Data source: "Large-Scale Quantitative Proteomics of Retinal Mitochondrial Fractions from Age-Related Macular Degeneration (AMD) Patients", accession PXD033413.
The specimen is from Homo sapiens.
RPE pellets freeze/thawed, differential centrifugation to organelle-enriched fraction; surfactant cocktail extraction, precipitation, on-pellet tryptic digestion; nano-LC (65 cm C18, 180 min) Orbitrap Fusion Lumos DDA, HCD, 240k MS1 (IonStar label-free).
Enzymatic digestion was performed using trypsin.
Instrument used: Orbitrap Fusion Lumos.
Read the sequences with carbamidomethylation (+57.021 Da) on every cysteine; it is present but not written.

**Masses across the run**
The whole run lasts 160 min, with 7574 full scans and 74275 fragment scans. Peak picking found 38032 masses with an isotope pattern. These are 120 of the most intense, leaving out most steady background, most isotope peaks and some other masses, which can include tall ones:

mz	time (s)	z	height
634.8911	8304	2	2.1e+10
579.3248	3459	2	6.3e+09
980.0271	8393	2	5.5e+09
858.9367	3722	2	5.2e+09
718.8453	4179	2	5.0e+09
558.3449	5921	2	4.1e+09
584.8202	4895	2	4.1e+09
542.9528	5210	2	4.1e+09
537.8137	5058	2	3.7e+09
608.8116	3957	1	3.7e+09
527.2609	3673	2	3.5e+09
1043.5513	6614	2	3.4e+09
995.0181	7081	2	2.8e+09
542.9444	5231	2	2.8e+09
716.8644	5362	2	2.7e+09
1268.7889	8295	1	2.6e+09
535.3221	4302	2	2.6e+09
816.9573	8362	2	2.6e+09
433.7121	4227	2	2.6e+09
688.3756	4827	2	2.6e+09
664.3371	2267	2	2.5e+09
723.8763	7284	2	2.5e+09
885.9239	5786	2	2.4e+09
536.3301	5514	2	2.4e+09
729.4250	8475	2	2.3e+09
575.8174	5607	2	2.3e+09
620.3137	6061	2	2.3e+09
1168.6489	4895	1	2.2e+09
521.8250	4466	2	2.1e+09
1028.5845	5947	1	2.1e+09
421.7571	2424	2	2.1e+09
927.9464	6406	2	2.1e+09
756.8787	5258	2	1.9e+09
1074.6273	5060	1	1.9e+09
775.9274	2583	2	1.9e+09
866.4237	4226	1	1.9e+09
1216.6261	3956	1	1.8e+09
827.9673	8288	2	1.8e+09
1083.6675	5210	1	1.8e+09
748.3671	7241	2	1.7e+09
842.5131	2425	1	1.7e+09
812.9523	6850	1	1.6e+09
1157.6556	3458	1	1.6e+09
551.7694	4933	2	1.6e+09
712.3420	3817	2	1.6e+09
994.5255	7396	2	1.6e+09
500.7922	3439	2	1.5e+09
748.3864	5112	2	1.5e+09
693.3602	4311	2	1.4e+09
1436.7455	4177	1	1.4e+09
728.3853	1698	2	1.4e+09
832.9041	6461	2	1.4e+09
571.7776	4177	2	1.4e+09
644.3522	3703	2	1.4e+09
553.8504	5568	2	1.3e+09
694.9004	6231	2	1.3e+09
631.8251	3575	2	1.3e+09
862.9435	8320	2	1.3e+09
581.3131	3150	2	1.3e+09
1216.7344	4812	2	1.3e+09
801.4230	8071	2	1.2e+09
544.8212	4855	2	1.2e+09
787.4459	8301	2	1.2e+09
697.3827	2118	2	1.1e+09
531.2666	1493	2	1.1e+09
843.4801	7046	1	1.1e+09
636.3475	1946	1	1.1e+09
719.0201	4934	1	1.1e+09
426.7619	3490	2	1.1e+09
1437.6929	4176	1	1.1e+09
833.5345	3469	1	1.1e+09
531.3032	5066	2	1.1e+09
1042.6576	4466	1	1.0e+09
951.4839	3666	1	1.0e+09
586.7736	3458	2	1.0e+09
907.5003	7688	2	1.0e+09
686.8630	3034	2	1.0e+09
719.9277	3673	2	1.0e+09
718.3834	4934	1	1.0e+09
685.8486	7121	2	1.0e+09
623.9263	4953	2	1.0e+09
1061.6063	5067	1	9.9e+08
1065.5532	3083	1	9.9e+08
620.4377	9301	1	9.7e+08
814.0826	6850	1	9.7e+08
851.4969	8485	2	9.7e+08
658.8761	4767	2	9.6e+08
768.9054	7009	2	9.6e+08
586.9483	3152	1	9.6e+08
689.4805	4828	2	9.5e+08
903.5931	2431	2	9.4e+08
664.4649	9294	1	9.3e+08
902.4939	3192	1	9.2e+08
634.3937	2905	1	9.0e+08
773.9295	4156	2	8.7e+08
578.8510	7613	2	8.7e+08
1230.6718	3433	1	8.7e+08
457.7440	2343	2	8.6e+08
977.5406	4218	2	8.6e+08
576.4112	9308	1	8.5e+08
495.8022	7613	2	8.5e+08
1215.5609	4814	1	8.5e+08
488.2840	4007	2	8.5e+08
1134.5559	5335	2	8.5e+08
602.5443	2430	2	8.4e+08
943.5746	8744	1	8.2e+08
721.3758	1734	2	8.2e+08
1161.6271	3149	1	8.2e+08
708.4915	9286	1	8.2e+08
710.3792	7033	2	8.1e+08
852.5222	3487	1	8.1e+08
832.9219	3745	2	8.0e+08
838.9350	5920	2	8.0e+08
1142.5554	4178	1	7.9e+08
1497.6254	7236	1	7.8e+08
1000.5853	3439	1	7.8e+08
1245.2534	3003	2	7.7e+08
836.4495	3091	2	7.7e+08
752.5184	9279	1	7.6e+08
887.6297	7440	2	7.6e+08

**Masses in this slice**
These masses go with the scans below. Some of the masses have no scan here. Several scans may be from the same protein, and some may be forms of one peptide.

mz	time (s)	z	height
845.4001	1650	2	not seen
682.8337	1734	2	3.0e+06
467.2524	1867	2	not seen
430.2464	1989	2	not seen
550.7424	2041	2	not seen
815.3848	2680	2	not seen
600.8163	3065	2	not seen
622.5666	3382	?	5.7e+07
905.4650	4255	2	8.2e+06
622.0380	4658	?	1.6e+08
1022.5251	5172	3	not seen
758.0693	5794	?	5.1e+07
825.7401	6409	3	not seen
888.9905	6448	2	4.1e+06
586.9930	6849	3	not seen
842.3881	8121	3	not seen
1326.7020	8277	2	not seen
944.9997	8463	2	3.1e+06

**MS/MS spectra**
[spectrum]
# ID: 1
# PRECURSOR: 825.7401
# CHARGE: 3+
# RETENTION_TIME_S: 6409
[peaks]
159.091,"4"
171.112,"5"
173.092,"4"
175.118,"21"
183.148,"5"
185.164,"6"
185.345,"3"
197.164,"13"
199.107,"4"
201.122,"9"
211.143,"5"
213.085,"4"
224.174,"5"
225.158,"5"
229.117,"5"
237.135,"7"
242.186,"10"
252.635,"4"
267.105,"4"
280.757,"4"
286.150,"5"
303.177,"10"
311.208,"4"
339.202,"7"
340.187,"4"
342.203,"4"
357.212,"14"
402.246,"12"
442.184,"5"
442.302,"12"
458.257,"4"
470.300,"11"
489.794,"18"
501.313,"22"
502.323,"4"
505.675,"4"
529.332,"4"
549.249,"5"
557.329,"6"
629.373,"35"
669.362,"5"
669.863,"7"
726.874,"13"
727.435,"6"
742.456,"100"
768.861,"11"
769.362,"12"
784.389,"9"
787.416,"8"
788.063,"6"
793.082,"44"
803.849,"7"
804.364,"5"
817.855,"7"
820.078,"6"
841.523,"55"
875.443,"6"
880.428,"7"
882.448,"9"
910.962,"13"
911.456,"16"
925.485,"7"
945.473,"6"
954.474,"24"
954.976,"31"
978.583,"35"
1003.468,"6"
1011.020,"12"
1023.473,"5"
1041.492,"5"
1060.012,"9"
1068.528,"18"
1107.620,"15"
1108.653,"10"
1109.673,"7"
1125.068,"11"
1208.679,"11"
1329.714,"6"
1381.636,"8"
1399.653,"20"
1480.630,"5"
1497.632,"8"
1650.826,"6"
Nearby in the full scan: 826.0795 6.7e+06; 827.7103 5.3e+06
Candidates:
1) KLDLSGLT[+79.9663]DDETEHVLQVVQR, very high
Source protein: Rab effector MyRIP (MYRIP, Q8NFW9)
Matched peaks: 175.118 [y1] | 303.177 [y2] | 402.246 [y3] | 501.313 [y4] | 629.373 [y5] | 742.456 [y6] | 841.523 [y7] | 978.583 [y8] | 489.794 [y8^2+] | 1107.620 [y9] | 1208.679 [y10] | 669.362 [y11^2+] | 726.874 [y12^2+] | 784.389 [y13^2+] | 1003.468 [y17^2+] | 1060.012 [y18^2+] | 242.186 [b2] | 357.212 [b3] | 470.300 [b4] | 557.329 [b5] | 727.435 [b7] | 1023.473 [b9] | 1497.632 [b13] | 817.855 [b14^2+] | 286.150 [y2-NH3] | 882.448 [y15-H3PO4^2+] | 910.962 [y16-H3PO4^2+] | 954.474 [y17-H3PO4^2+] | 1011.020 [y18-H3PO4^2+] | 1068.528 [y19-H3PO4^2+] | 1125.068 [y20-H3PO4^2+] | 224.174 [b2-H2O] | 225.158 [b2-NH3] | 339.202 [b3-H2O] | 340.187 [b3-NH3] | 1399.653 [b13-H3PO4] | 768.861 [b14-H3PO4^2+] | 442.302 [a4] | 529.332 [a5] | 793.082 [p-H3PO4^3+] | 171.112 [internal GL] | 201.122 [internal LS] | 229.117 [internal LD] | 237.135 [internal HV] | 342.203 [internal LDL] | 669.863 [y11^2+ M+1] | 769.362 [b14-H3PO4^2+ M+1] | 911.456 [y16-H3PO4^2+ M+1] | 954.976 [y17-H3PO4^2+ M+1]

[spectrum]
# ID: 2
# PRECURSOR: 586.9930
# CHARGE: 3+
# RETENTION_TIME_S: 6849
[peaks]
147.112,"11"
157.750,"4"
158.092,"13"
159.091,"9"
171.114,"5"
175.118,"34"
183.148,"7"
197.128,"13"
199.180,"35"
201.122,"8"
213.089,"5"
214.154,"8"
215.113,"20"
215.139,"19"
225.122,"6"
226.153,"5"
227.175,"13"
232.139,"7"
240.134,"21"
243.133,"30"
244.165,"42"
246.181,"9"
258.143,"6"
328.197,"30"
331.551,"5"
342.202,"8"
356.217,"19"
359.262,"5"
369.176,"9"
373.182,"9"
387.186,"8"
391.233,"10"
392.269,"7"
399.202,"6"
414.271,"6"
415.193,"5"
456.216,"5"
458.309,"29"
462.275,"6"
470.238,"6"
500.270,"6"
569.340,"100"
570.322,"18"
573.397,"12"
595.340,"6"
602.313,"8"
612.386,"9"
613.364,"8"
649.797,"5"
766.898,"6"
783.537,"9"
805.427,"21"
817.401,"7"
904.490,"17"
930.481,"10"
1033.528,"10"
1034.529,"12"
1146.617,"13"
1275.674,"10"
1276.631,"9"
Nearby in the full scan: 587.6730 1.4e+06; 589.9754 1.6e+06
Candidates:
1) IIEKEIEVD[-18.0106]GFLFPK, high
Source protein: Sterol 26-hydroxylase, mitochondrial (CYP27A1, Q02318)
Matched peaks: 147.112 [y1] | 244.165 [y2] | 391.233 [y3] | 805.427 [y7] | 904.490 [y8] | 1033.528 [y9] | 1146.617 [y10] | 766.898 [y13^2+] | 227.175 [b2] | 356.217 [b3] | 226.153 [y2-H2O] | 595.340 [b5-H2O] | 1034.529 [b9-NH3] | 199.180 [a2] | 342.202 [internal IEV] | 369.176 [internal EKE-H2O] | 387.186 [internal EKE] | 415.193 [internal D[-18.0106]GFL] | 500.270 [internal IEKE]

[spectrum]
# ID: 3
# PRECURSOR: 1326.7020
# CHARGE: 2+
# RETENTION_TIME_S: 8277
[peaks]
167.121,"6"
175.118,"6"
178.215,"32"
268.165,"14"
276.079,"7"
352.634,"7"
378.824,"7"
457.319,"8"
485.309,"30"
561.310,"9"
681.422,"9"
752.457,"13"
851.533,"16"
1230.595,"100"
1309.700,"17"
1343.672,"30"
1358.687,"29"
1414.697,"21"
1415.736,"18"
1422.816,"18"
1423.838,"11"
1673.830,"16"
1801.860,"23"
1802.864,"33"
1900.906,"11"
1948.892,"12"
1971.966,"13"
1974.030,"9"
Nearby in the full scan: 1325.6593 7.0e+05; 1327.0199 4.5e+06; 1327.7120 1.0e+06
Candidates:
1) KSVGLPVAVQCVALPWQEELCLR, high
Source protein: Fatty-acid amide hydrolase 1 (FAAH, O00519)
Matched peaks: 175.118 [y1] | 561.310 [y4] | 1230.595 [y9] | 1343.672 [y10] | 1414.697 [y11] | 1673.830 [y13] | 1801.860 [y14] | 1900.906 [y15] | 1971.966 [y16] | 485.309 [b5] | 681.422 [b7] | 752.457 [b8] | 851.533 [b9] | 1309.700 [b13] | 1422.816 [b14] | 268.165 [internal GLP] | 1802.864 [y14 M+1]

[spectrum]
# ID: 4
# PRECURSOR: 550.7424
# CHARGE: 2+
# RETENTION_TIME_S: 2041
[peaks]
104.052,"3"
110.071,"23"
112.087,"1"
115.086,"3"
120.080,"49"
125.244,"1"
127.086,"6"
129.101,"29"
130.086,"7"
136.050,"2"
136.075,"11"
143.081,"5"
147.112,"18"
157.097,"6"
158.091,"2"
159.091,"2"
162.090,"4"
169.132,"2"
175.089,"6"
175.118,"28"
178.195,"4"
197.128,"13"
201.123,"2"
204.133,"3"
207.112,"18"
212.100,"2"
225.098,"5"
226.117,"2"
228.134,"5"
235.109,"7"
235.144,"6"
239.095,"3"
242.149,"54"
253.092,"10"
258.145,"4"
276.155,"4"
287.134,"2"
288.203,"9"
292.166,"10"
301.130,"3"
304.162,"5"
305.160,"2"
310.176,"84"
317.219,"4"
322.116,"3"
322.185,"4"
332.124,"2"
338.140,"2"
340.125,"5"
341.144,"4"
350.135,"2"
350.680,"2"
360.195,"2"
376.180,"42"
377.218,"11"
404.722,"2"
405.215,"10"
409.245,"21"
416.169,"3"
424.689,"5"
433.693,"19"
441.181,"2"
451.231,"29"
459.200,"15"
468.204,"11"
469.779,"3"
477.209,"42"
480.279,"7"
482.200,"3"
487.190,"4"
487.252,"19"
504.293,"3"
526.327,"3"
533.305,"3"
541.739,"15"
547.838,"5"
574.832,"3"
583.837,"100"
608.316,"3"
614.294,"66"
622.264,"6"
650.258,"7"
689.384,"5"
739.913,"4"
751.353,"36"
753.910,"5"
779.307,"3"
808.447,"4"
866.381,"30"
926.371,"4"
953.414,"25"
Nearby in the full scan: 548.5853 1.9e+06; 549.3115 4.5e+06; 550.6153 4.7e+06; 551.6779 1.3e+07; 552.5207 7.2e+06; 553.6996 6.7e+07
Candidates:
1) FSDHYFER, very high
Source protein: Alpha-N-acetylgalactosaminide alpha-2,6-sialyltransferase 2 (ST6GALNAC2, Q9UJ37)
Matched peaks: 175.118 [y1] | 304.162 [y2] | 451.231 [y3] | 614.294 [y4] | 751.353 [y5] | 376.180 [y5^2+] | 866.381 [y6] | 433.693 [y6^2+] | 953.414 [y7] | 477.209 [y7^2+] | 235.109 [b2] | 350.135 [b3] | 487.190 [b4] | 650.258 [b5] | 926.371 [b7] | 158.091 [y1-NH3] | 287.134 [y2-NH3] | 424.689 [y6-H2O^2+] | 468.204 [y7-H2O^2+] | 332.124 [b3-H2O] | 207.112 [a2] | 459.200 [a4] | 622.264 [a5] | 541.739 [p-H2O^2+] | 225.098 [internal DH-CO] | 253.092 [internal DH] | 301.130 [internal HY] | 322.116 [internal SDH-H2O] | 340.125 [internal SDH] | 110.071 [H immonium] | 112.087 [R-NH3 immonium] | 120.080 [F immonium] | 136.075 [Y immonium]

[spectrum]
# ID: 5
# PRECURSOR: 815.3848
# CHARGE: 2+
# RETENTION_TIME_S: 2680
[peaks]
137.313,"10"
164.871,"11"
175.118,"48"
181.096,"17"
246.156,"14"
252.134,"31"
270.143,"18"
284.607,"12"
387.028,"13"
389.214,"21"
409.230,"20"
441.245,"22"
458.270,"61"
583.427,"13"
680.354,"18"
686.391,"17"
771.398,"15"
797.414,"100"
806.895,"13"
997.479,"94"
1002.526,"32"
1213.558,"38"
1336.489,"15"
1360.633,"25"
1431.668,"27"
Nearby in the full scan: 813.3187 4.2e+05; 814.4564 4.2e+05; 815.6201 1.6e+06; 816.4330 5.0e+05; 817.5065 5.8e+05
Candidates:
1) PTAFSEPESFQPHR, very high
Source protein: Sterol 26-hydroxylase, mitochondrial (CYP27A1, Q02318)
Matched peaks: 175.118 [y1] | 409.230 [y3] | 771.398 [y6] | 997.479 [y8] | 1213.558 [y10] | 1360.633 [y11] | 1431.668 [y12] | 270.143 [b3] | 181.096 [b2-H2O] | 252.134 [b3-H2O]

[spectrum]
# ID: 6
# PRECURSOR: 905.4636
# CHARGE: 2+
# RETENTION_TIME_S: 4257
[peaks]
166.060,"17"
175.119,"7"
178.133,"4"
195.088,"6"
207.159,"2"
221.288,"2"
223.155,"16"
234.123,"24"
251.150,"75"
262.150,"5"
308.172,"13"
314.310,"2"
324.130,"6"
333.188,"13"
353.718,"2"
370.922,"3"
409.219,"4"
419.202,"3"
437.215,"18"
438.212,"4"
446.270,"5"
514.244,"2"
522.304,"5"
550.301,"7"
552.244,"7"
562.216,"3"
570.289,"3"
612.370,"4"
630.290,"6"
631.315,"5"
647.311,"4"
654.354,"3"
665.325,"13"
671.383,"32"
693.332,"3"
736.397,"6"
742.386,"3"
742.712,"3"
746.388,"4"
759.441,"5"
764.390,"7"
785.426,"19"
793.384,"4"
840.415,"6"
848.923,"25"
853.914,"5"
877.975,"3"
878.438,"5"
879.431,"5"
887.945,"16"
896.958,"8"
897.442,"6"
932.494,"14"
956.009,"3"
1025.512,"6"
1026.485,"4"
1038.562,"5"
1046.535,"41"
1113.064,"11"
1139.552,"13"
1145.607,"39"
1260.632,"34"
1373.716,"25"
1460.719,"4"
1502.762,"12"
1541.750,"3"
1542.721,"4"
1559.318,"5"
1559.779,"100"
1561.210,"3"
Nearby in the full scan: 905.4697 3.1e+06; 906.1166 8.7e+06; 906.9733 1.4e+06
Candidates:
1) LHGELDVNFNPQLASR, very high
Source protein: Rab effector MyRIP (MYRIP, Q8NFW9)
Matched peaks: 175.119 [y1] | 262.150 [y2] | 333.188 [y3] | 446.270 [y4] | 671.383 [y6] | 785.426 [y7] | 932.494 [y8] | 1046.535 [y9] | 1145.607 [y10] | 1260.632 [y11] | 1373.716 [y12] | 1502.762 [y13] | 1559.779 [y14] | 848.923 [y15^2+] | 251.150 [b2] | 308.172 [b3] | 437.215 [b4] | 550.301 [b5] | 665.325 [b6] | 764.390 [b7] | 878.438 [b8] | 1025.512 [b9] | 1139.552 [b10] | 654.354 [y6-NH3] | 840.415 [y15-NH3^2+] | 419.202 [b4-H2O] | 647.311 [b6-H2O] | 746.388 [b7-H2O] | 1460.719 [b13-NH3] | 223.155 [a2] | 409.219 [a4] | 522.304 [a5] | 736.397 [a7] | 896.958 [p-NH3^2+] | 195.088 [internal HG] | 324.130 [internal HGE]

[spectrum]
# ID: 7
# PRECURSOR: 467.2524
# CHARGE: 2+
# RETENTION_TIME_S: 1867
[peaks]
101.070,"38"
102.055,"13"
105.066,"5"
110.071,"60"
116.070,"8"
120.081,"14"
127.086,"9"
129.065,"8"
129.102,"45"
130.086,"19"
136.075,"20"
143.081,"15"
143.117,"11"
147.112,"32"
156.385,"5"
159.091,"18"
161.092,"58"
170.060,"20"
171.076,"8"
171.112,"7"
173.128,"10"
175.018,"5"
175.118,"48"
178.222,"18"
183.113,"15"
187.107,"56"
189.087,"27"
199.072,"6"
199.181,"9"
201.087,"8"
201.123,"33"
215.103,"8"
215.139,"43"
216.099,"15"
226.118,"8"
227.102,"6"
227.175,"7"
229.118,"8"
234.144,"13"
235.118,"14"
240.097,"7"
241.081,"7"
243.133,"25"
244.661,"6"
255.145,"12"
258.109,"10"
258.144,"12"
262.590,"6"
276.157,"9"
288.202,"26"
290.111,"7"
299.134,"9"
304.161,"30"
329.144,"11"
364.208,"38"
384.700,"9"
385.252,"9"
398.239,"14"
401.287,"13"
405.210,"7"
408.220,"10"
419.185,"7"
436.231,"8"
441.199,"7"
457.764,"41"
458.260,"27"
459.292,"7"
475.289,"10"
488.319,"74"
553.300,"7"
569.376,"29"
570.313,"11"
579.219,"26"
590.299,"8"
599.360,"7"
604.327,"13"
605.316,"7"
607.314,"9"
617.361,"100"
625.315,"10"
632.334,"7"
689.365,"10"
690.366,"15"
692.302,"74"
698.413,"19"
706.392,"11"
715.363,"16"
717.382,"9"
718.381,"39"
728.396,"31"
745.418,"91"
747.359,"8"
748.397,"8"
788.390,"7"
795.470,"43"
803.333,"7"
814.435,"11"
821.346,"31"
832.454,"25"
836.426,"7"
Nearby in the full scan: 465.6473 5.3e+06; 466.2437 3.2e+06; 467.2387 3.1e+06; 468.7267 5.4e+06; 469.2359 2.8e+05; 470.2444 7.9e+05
Candidates:
1) TSQESLLR, very high
Source protein: Transmembrane protein 268 (TMEM268, Q5VZI3)
Matched peaks: 175.118 [y1] | 288.202 [y2] | 401.287 [y3] | 488.319 [y4] | 244.661 [y4^2+] | 617.361 [y5] | 745.418 [y6] | 832.454 [y7] | 189.087 [b2] | 728.396 [y6-NH3] | 364.208 [y6-H2O^2+] | 814.435 [y7-H2O] | 408.220 [y7-NH3^2+] | 171.076 [b2-H2O] | 299.134 [b3-H2O] | 161.092 [a2] | 101.070 [Q immonium] | 102.055 [E immonium]
Apparently also in the isolation window: LELCDER, 2+, precursor 467.72. Ions: 243.133 [b2] | 304.161 [y2] | 419.185 [y3] | 579.219 [y4] | 692.302 [y5] | 821.346 [y6]

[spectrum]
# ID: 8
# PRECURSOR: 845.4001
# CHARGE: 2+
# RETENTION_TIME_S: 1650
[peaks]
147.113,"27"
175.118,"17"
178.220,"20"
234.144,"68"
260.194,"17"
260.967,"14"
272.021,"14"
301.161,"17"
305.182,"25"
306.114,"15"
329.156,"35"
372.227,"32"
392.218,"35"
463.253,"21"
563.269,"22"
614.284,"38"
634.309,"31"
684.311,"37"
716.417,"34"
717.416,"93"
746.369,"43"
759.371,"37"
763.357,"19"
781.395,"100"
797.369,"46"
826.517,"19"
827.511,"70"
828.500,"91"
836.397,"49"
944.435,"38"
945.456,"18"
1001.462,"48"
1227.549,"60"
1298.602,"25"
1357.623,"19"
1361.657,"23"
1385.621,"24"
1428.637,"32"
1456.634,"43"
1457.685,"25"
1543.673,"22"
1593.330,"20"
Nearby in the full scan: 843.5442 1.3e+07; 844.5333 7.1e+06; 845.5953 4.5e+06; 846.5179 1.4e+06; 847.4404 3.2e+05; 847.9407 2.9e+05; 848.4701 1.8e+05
Candidates:
1) GDRPHAYFGPEASASK, very high
Source protein: Alpha-N-acetylgalactosaminide alpha-2,6-sialyltransferase 2 (ST6GALNAC2, Q9UJ37)
Matched peaks: 147.113 [y1] | 234.144 [y2] | 305.182 [y3] | 392.218 [y4] | 463.253 [y5] | 746.369 [y8] | 1361.657 [y13] | 759.371 [y14^2+] | 329.156 [b3] | 563.269 [b5] | 634.309 [b6] | 797.369 [b7] | 944.435 [b8] | 1001.462 [b9] | 1227.549 [b11] | 614.284 [b11^2+] | 1298.602 [b12] | 1385.621 [b13] | 1456.634 [b14] | 1543.673 [b15] | 684.311 [b13-H2O^2+] | 763.357 [b15-H2O^2+] | 301.161 [a3] | 1357.623 [a13] | 836.397 [p-H2O^2+]

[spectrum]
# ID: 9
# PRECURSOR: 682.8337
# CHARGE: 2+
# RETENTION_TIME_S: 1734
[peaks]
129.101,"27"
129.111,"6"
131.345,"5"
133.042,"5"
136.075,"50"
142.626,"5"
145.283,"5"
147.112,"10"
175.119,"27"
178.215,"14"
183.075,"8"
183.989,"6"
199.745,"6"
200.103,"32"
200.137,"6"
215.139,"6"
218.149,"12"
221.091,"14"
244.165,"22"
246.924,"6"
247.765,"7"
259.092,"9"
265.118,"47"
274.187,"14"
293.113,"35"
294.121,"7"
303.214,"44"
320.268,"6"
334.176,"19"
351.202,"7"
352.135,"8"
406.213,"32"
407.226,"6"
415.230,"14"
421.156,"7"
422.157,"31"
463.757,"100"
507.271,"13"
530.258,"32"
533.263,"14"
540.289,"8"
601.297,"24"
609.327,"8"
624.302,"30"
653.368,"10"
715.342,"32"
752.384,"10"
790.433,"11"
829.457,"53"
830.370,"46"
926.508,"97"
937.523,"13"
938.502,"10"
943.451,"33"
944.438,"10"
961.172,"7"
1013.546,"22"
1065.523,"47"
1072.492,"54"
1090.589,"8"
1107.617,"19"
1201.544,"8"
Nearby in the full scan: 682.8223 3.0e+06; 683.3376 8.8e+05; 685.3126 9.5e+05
Candidates:
1) YGMSPPGSVADKR, very high
Source protein: Large ribosomal subunit protein uL24m (MRPL24, Q96A35)
Matched peaks: 175.119 [y1] | 303.214 [y2] | 829.457 [y8] | 415.230 [y8^2+] | 926.508 [y9] | 463.757 [y9^2+] | 1013.546 [y10] | 507.271 [y10^2+] | 601.297 [y12^2+] | 221.091 [b2] | 352.135 [b3] | 421.156 [b4-H2O] | 136.075 [Y immonium]

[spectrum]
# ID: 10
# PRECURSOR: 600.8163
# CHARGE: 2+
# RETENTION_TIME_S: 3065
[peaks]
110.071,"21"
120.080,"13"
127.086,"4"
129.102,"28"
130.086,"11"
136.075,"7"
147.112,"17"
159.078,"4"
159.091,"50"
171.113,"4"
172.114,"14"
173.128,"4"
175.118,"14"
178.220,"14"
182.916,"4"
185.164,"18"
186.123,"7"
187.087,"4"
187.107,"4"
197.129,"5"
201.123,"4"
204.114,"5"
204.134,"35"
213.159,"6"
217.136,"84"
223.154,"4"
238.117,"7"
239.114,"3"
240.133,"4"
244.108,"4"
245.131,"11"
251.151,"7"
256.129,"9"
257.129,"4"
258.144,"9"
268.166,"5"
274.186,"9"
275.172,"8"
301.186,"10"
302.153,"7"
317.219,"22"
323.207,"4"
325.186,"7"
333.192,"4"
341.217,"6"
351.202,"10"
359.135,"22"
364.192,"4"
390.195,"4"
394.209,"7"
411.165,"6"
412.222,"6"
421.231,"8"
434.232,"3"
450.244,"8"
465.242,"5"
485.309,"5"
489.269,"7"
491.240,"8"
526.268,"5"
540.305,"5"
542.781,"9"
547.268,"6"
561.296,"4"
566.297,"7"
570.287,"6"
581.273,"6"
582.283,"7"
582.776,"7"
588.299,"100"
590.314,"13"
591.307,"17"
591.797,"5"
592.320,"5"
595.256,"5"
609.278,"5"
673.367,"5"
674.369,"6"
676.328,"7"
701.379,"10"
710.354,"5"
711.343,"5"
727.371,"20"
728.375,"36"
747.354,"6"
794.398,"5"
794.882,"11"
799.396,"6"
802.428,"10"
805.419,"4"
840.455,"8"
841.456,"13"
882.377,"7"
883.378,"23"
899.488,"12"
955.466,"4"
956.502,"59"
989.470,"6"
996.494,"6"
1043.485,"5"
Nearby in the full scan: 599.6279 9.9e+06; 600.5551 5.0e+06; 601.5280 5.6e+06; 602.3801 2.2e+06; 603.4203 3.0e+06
Candidates:
1) MIGPTIPTDQK, very high
Source protein: Mitochondrial nucleoid-associated protein 1 (MTNAP1, Q9BSJ5)
Matched peaks: 147.112 [y1] | 275.172 [y2] | 390.195 [y3] | 491.240 [y4] | 588.299 [y5] | 701.379 [y6] | 802.428 [y7] | 899.488 [y8] | 450.244 [y8^2+] | 956.502 [y9] | 245.131 [b2] | 302.153 [b3] | 129.102 [y1-H2O] | 130.086 [y1-NH3] | 258.144 [y2-NH3] | 570.287 [y5-H2O] | 217.136 [a2] | 238.117 [internal GPT-H2O] | 256.129 [internal GPT] | 268.166 [internal IGP]

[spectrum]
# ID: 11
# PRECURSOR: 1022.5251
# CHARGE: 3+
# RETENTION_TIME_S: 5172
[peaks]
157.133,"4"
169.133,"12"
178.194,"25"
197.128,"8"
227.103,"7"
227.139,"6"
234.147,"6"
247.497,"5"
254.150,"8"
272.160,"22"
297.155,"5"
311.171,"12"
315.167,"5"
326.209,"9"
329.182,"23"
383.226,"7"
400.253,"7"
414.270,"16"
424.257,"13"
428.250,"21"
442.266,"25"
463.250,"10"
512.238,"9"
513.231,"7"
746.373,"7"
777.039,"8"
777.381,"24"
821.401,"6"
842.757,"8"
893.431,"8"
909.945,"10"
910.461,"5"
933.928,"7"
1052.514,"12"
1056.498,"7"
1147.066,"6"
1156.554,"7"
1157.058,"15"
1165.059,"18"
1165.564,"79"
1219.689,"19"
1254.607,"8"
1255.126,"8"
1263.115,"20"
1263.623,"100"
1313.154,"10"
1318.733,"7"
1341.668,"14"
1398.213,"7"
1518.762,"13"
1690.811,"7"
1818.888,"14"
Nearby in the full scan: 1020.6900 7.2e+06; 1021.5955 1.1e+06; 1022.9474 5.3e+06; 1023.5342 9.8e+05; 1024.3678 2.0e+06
Compared with scan 8, this peptide measures about 1375.77 Da heavier. Recurring here: scan 8's y2, y5 and y8.
Candidates:
1) SAILGVPVPEGLDKGDRPHAYFGPEASASK, high
Source protein: Alpha-N-acetylgalactosaminide alpha-2,6-sialyltransferase 2 (ST6GALNAC2, Q9UJ37)
Matched peaks: 234.147 [y2] | 463.250 [y5] | 746.373 [y8] | 893.431 [y9] | 1056.498 [y10] | 1165.059 [y22^2+] | 1263.115 [y24^2+] | 272.160 [b3] | 442.266 [b5] | 1156.554 [y22-NH3^2+] | 1254.607 [y24-NH3^2+] | 254.150 [b3-H2O] | 424.257 [b5-H2O] | 414.270 [a5] | 512.238 [internal PEGLD] | 1157.058 [y22-NH3^2+ M+1]

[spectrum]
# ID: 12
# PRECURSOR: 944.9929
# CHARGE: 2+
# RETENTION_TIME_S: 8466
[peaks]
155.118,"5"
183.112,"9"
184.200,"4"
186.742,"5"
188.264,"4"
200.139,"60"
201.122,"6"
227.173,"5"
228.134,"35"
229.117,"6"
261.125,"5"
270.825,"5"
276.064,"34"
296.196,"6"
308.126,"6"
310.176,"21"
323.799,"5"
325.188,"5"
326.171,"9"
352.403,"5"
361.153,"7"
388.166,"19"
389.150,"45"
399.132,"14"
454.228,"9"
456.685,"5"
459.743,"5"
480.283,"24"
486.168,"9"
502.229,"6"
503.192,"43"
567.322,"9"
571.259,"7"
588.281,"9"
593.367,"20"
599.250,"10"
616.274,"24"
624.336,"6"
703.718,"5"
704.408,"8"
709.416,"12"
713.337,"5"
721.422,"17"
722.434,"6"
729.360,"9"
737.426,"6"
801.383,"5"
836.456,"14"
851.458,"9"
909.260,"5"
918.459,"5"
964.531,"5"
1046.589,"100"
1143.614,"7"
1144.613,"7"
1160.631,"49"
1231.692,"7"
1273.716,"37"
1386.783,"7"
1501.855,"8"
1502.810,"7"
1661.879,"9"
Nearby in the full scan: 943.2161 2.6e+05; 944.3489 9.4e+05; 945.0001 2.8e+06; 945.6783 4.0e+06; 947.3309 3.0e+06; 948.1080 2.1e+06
Candidates:
1) NLCDILNPLDQLGIYK, very high
Source protein: Peroxisomal membrane protein 11A (PEX11A, O75192)
Matched peaks: 310.176 [y2] | 480.283 [y4] | 593.367 [y5] | 721.422 [y6] | 836.456 [y7] | 1046.589 [y9] | 1160.631 [y10] | 1273.716 [y11] | 1386.783 [y12] | 1661.879 [y14] | 228.134 [b2] | 388.166 [b3] | 503.192 [b4] | 616.274 [b5] | 729.360 [b6] | 704.408 [y6-NH3] | 1143.614 [y10-NH3] | 486.168 [b4-NH3] | 599.250 [b5-NH3] | 200.139 [a2] | 588.281 [a5] | 201.122 [internal DI-CO] | 227.173 [internal IL] | 229.117 [internal DI] | 276.064 [internal CD] | 325.188 [internal LNP] | 326.171 [internal PLD] | 389.150 [internal LCD] | 454.228 [internal PLDQ] | 624.336 [internal PLDQLG] | 1144.613 [y10-NH3 M+1]

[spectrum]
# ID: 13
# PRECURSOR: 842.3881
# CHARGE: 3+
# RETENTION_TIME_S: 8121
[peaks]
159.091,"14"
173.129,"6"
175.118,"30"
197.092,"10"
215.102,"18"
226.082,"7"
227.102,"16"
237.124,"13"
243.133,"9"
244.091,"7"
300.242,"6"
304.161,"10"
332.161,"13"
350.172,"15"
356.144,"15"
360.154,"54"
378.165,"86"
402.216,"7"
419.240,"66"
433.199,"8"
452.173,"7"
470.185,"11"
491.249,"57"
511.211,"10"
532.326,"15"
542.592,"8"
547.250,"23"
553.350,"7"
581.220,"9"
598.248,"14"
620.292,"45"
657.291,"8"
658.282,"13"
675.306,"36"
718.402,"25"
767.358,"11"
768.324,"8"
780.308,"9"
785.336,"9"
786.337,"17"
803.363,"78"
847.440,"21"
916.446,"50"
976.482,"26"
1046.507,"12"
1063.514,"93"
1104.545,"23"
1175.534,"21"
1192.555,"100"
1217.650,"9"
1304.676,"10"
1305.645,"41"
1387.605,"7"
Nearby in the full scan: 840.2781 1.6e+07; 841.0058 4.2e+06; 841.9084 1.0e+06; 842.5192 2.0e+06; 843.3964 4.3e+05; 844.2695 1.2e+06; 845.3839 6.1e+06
Candidates:
1) [-17.0265]-QAPEENQPTNESLQEEWIPFR, very high
Source protein: Platelet-activating factor acetylhydrolase 2, cytoplasmic (PAFAH2, Q99487)
Matched peaks: 175.118 [y1] | 419.240 [y3] | 532.326 [y4] | 718.402 [y5] | 847.440 [y6] | 976.482 [y7] | 1104.545 [y8] | 1217.650 [y9] | 1304.676 [y10] | 780.308 [b7] | 402.216 [y3-NH3] | 356.144 [internal PEE] | 470.185 [internal PEEN] | 598.248 [internal PEENQ] | 159.091 [W immonium]

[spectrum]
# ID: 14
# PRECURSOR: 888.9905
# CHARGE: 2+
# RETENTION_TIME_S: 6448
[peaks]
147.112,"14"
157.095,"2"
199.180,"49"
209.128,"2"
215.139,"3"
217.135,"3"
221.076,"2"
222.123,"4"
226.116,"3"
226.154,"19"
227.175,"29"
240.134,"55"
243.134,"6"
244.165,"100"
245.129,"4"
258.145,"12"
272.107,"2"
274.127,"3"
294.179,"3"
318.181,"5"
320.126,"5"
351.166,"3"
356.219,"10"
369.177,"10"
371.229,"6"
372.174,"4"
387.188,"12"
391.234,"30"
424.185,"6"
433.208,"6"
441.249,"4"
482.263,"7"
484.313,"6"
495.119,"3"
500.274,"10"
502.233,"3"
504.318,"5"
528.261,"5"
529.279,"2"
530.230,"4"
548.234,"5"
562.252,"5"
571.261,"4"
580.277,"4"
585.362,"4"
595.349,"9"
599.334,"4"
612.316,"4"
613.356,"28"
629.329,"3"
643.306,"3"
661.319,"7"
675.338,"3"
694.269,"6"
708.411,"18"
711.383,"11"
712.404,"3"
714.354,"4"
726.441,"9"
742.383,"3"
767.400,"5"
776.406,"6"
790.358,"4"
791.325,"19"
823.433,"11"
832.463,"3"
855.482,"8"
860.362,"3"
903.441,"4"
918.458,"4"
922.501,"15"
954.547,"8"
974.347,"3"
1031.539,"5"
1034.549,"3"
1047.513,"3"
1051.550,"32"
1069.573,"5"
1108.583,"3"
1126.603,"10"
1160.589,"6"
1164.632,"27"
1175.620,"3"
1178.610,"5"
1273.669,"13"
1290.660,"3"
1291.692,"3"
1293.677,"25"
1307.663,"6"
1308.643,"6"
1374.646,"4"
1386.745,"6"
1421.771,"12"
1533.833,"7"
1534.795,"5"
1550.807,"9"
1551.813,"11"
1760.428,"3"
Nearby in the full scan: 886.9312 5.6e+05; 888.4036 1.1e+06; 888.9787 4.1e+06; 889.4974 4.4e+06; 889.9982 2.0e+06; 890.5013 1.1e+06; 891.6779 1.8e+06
Relative to scan 2, the neutral mass is about 18.01 Da heavier. Recurring here: scan 2's b2, b3, y1, y2 and y3. Moved by the same mass: that scan's y7 to 823.433, y8 to 922.501, y9 to 1051.550, y10 to 1164.632.
Candidates:
1) IIEKEIEVDGFLFPK, very high
Source protein: Sterol 26-hydroxylase, mitochondrial (CYP27A1, Q02318)
Matched peaks: 147.112 [y1] | 244.165 [y2] | 391.234 [y3] | 504.318 [y4] | 708.411 [y6] | 823.433 [y7] | 922.501 [y8] | 1051.550 [y9] | 1164.632 [y10] | 1293.677 [y11] | 1421.771 [y12] | 711.383 [y12^2+] | 1550.807 [y13] | 832.463 [y14^2+] | 227.175 [b2] | 356.219 [b3] | 484.313 [b4] | 613.356 [b5] | 726.441 [b6] | 855.482 [b7] | 954.547 [b8] | 1069.573 [b9] | 1126.603 [b10] | 1273.669 [b11] | 1386.745 [b12] | 1533.833 [b13] | 226.154 [y2-H2O] | 595.349 [b5-H2O] | 1108.583 [b10-H2O] | 199.180 [a2] | 585.362 [a5] | 215.139 [internal IE-CO] | 217.135 [internal FP-CO] | 240.134 [internal EK-H2O] | 243.134 [internal IE] | 245.129 [internal FP] | 258.145 [internal EK] | 318.181 [internal GFL] | 320.126 [internal DGF] | 369.177 [internal EKE-H2O] | 371.229 [internal IEK] | 372.174 [internal EIE] | 387.188 [internal EKE] | 433.208 [internal DGFL] | 500.274 [internal IEKE] | 1551.813 [y13 M+1]

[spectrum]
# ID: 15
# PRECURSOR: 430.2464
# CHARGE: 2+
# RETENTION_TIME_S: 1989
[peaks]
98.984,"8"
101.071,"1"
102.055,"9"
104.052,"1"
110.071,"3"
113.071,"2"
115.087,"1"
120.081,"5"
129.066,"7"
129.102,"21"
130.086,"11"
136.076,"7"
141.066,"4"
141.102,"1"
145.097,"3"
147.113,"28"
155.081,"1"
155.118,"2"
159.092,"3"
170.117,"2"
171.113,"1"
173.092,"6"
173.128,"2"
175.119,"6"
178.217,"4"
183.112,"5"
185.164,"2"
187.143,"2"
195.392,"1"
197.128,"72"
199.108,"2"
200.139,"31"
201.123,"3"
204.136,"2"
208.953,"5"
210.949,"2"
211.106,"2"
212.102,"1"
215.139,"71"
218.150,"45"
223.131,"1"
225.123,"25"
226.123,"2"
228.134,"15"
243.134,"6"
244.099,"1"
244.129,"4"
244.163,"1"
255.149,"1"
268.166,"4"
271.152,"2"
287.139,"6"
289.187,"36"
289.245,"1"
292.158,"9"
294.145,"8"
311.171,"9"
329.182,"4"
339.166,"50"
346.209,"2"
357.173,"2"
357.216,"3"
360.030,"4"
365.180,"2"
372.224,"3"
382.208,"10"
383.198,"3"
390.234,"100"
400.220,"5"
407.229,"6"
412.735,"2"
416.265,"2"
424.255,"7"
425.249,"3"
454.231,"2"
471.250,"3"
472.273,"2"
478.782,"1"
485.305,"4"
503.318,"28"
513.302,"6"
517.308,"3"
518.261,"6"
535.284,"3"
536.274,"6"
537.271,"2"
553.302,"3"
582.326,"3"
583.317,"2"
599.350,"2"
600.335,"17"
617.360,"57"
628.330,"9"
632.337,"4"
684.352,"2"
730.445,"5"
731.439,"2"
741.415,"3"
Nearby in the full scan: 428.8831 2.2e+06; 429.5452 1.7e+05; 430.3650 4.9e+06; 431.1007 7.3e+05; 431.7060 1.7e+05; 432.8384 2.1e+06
Candidates:
1) ELNITAAK, very high
Source protein: Small ribosomal subunit protein eS7 (RPS7, P62081)
Matched peaks: 147.113 [y1] | 218.150 [y2] | 289.187 [y3] | 390.234 [y4] | 503.318 [y5] | 617.360 [y6] | 730.445 [y7] | 243.134 [b2] | 357.173 [b3] | 129.102 [y1-H2O] | 130.086 [y1-NH3] | 200.139 [y2-H2O] | 201.123 [y2-NH3] | 372.224 [y4-H2O] | 485.305 [y5-H2O] | 599.350 [y6-H2O] | 600.335 [y6-NH3] | 357.216 [y7-NH3^2+] | 225.123 [b2-H2O] | 339.166 [b3-H2O] | 553.302 [b5-H2O] | 102.055 [a1] | 215.139 [a2] | 329.182 [a3] | 145.097 [internal TA-CO] | 155.081 [internal TA-H2O] | 173.092 [internal TA] | 228.134 [internal LN] | 244.129 [internal TAA] | 400.220 [internal NITA]

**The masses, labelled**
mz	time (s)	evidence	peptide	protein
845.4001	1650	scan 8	GDRPHAYFGPEASASK	ST6GALNAC2
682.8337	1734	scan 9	YGMSPPGSVADKR	MRPL24
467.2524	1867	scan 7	TSQESLLR	TMEM268
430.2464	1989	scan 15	ELNITAAK	RPS7
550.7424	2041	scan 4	FSDHYFER	ST6GALNAC2
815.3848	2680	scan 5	PTAFSEPESFQPHR	CYP27A1
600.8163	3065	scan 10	MIGPTIPTDQK	MTNAP1
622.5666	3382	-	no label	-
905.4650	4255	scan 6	LHGELDVNFNPQLASR	MYRIP
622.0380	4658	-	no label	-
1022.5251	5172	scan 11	SAILGVPVPEGLDKGDRPHAYFGPEASASK	ST6GALNAC2
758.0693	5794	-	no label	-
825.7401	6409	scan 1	KLDLSGLT[+79.9663]DDETEHVLQVVQR	MYRIP
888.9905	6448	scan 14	IIEKEIEVDGFLFPK	CYP27A1
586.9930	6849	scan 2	IIEKEIEVD[-18.0106]GFLFPK	CYP27A1
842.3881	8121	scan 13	[-17.0265]-QAPEENQPTNESLQEEWIPFR	PAFAH2
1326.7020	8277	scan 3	KSVGLPVAVQCVALPWQEELCLR	FAAH
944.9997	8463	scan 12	NLCDILNPLDQLGIYK	PEX11A

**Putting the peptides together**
- Scans 1 and 6: 2 peptides of Rab effector MyRIP (MYRIP, Q8NFW9). These scans cover residues 4-24 and 490-505 of its 859 residues.
- Scans 2, 5 and 14: 2 peptides of Sterol 26-hydroxylase, mitochondrial (CYP27A1, Q02318). These scans cover residues 406-420 and 435-448 of its 531 residues.
- Scans 4, 8 and 11: 3 peptides of Alpha-N-acetylgalactosaminide alpha-2,6-sialyltransferase 2 (ST6GALNAC2, Q9UJ37). These scans cover residues 242-271 and 333-340 of its 374 residues.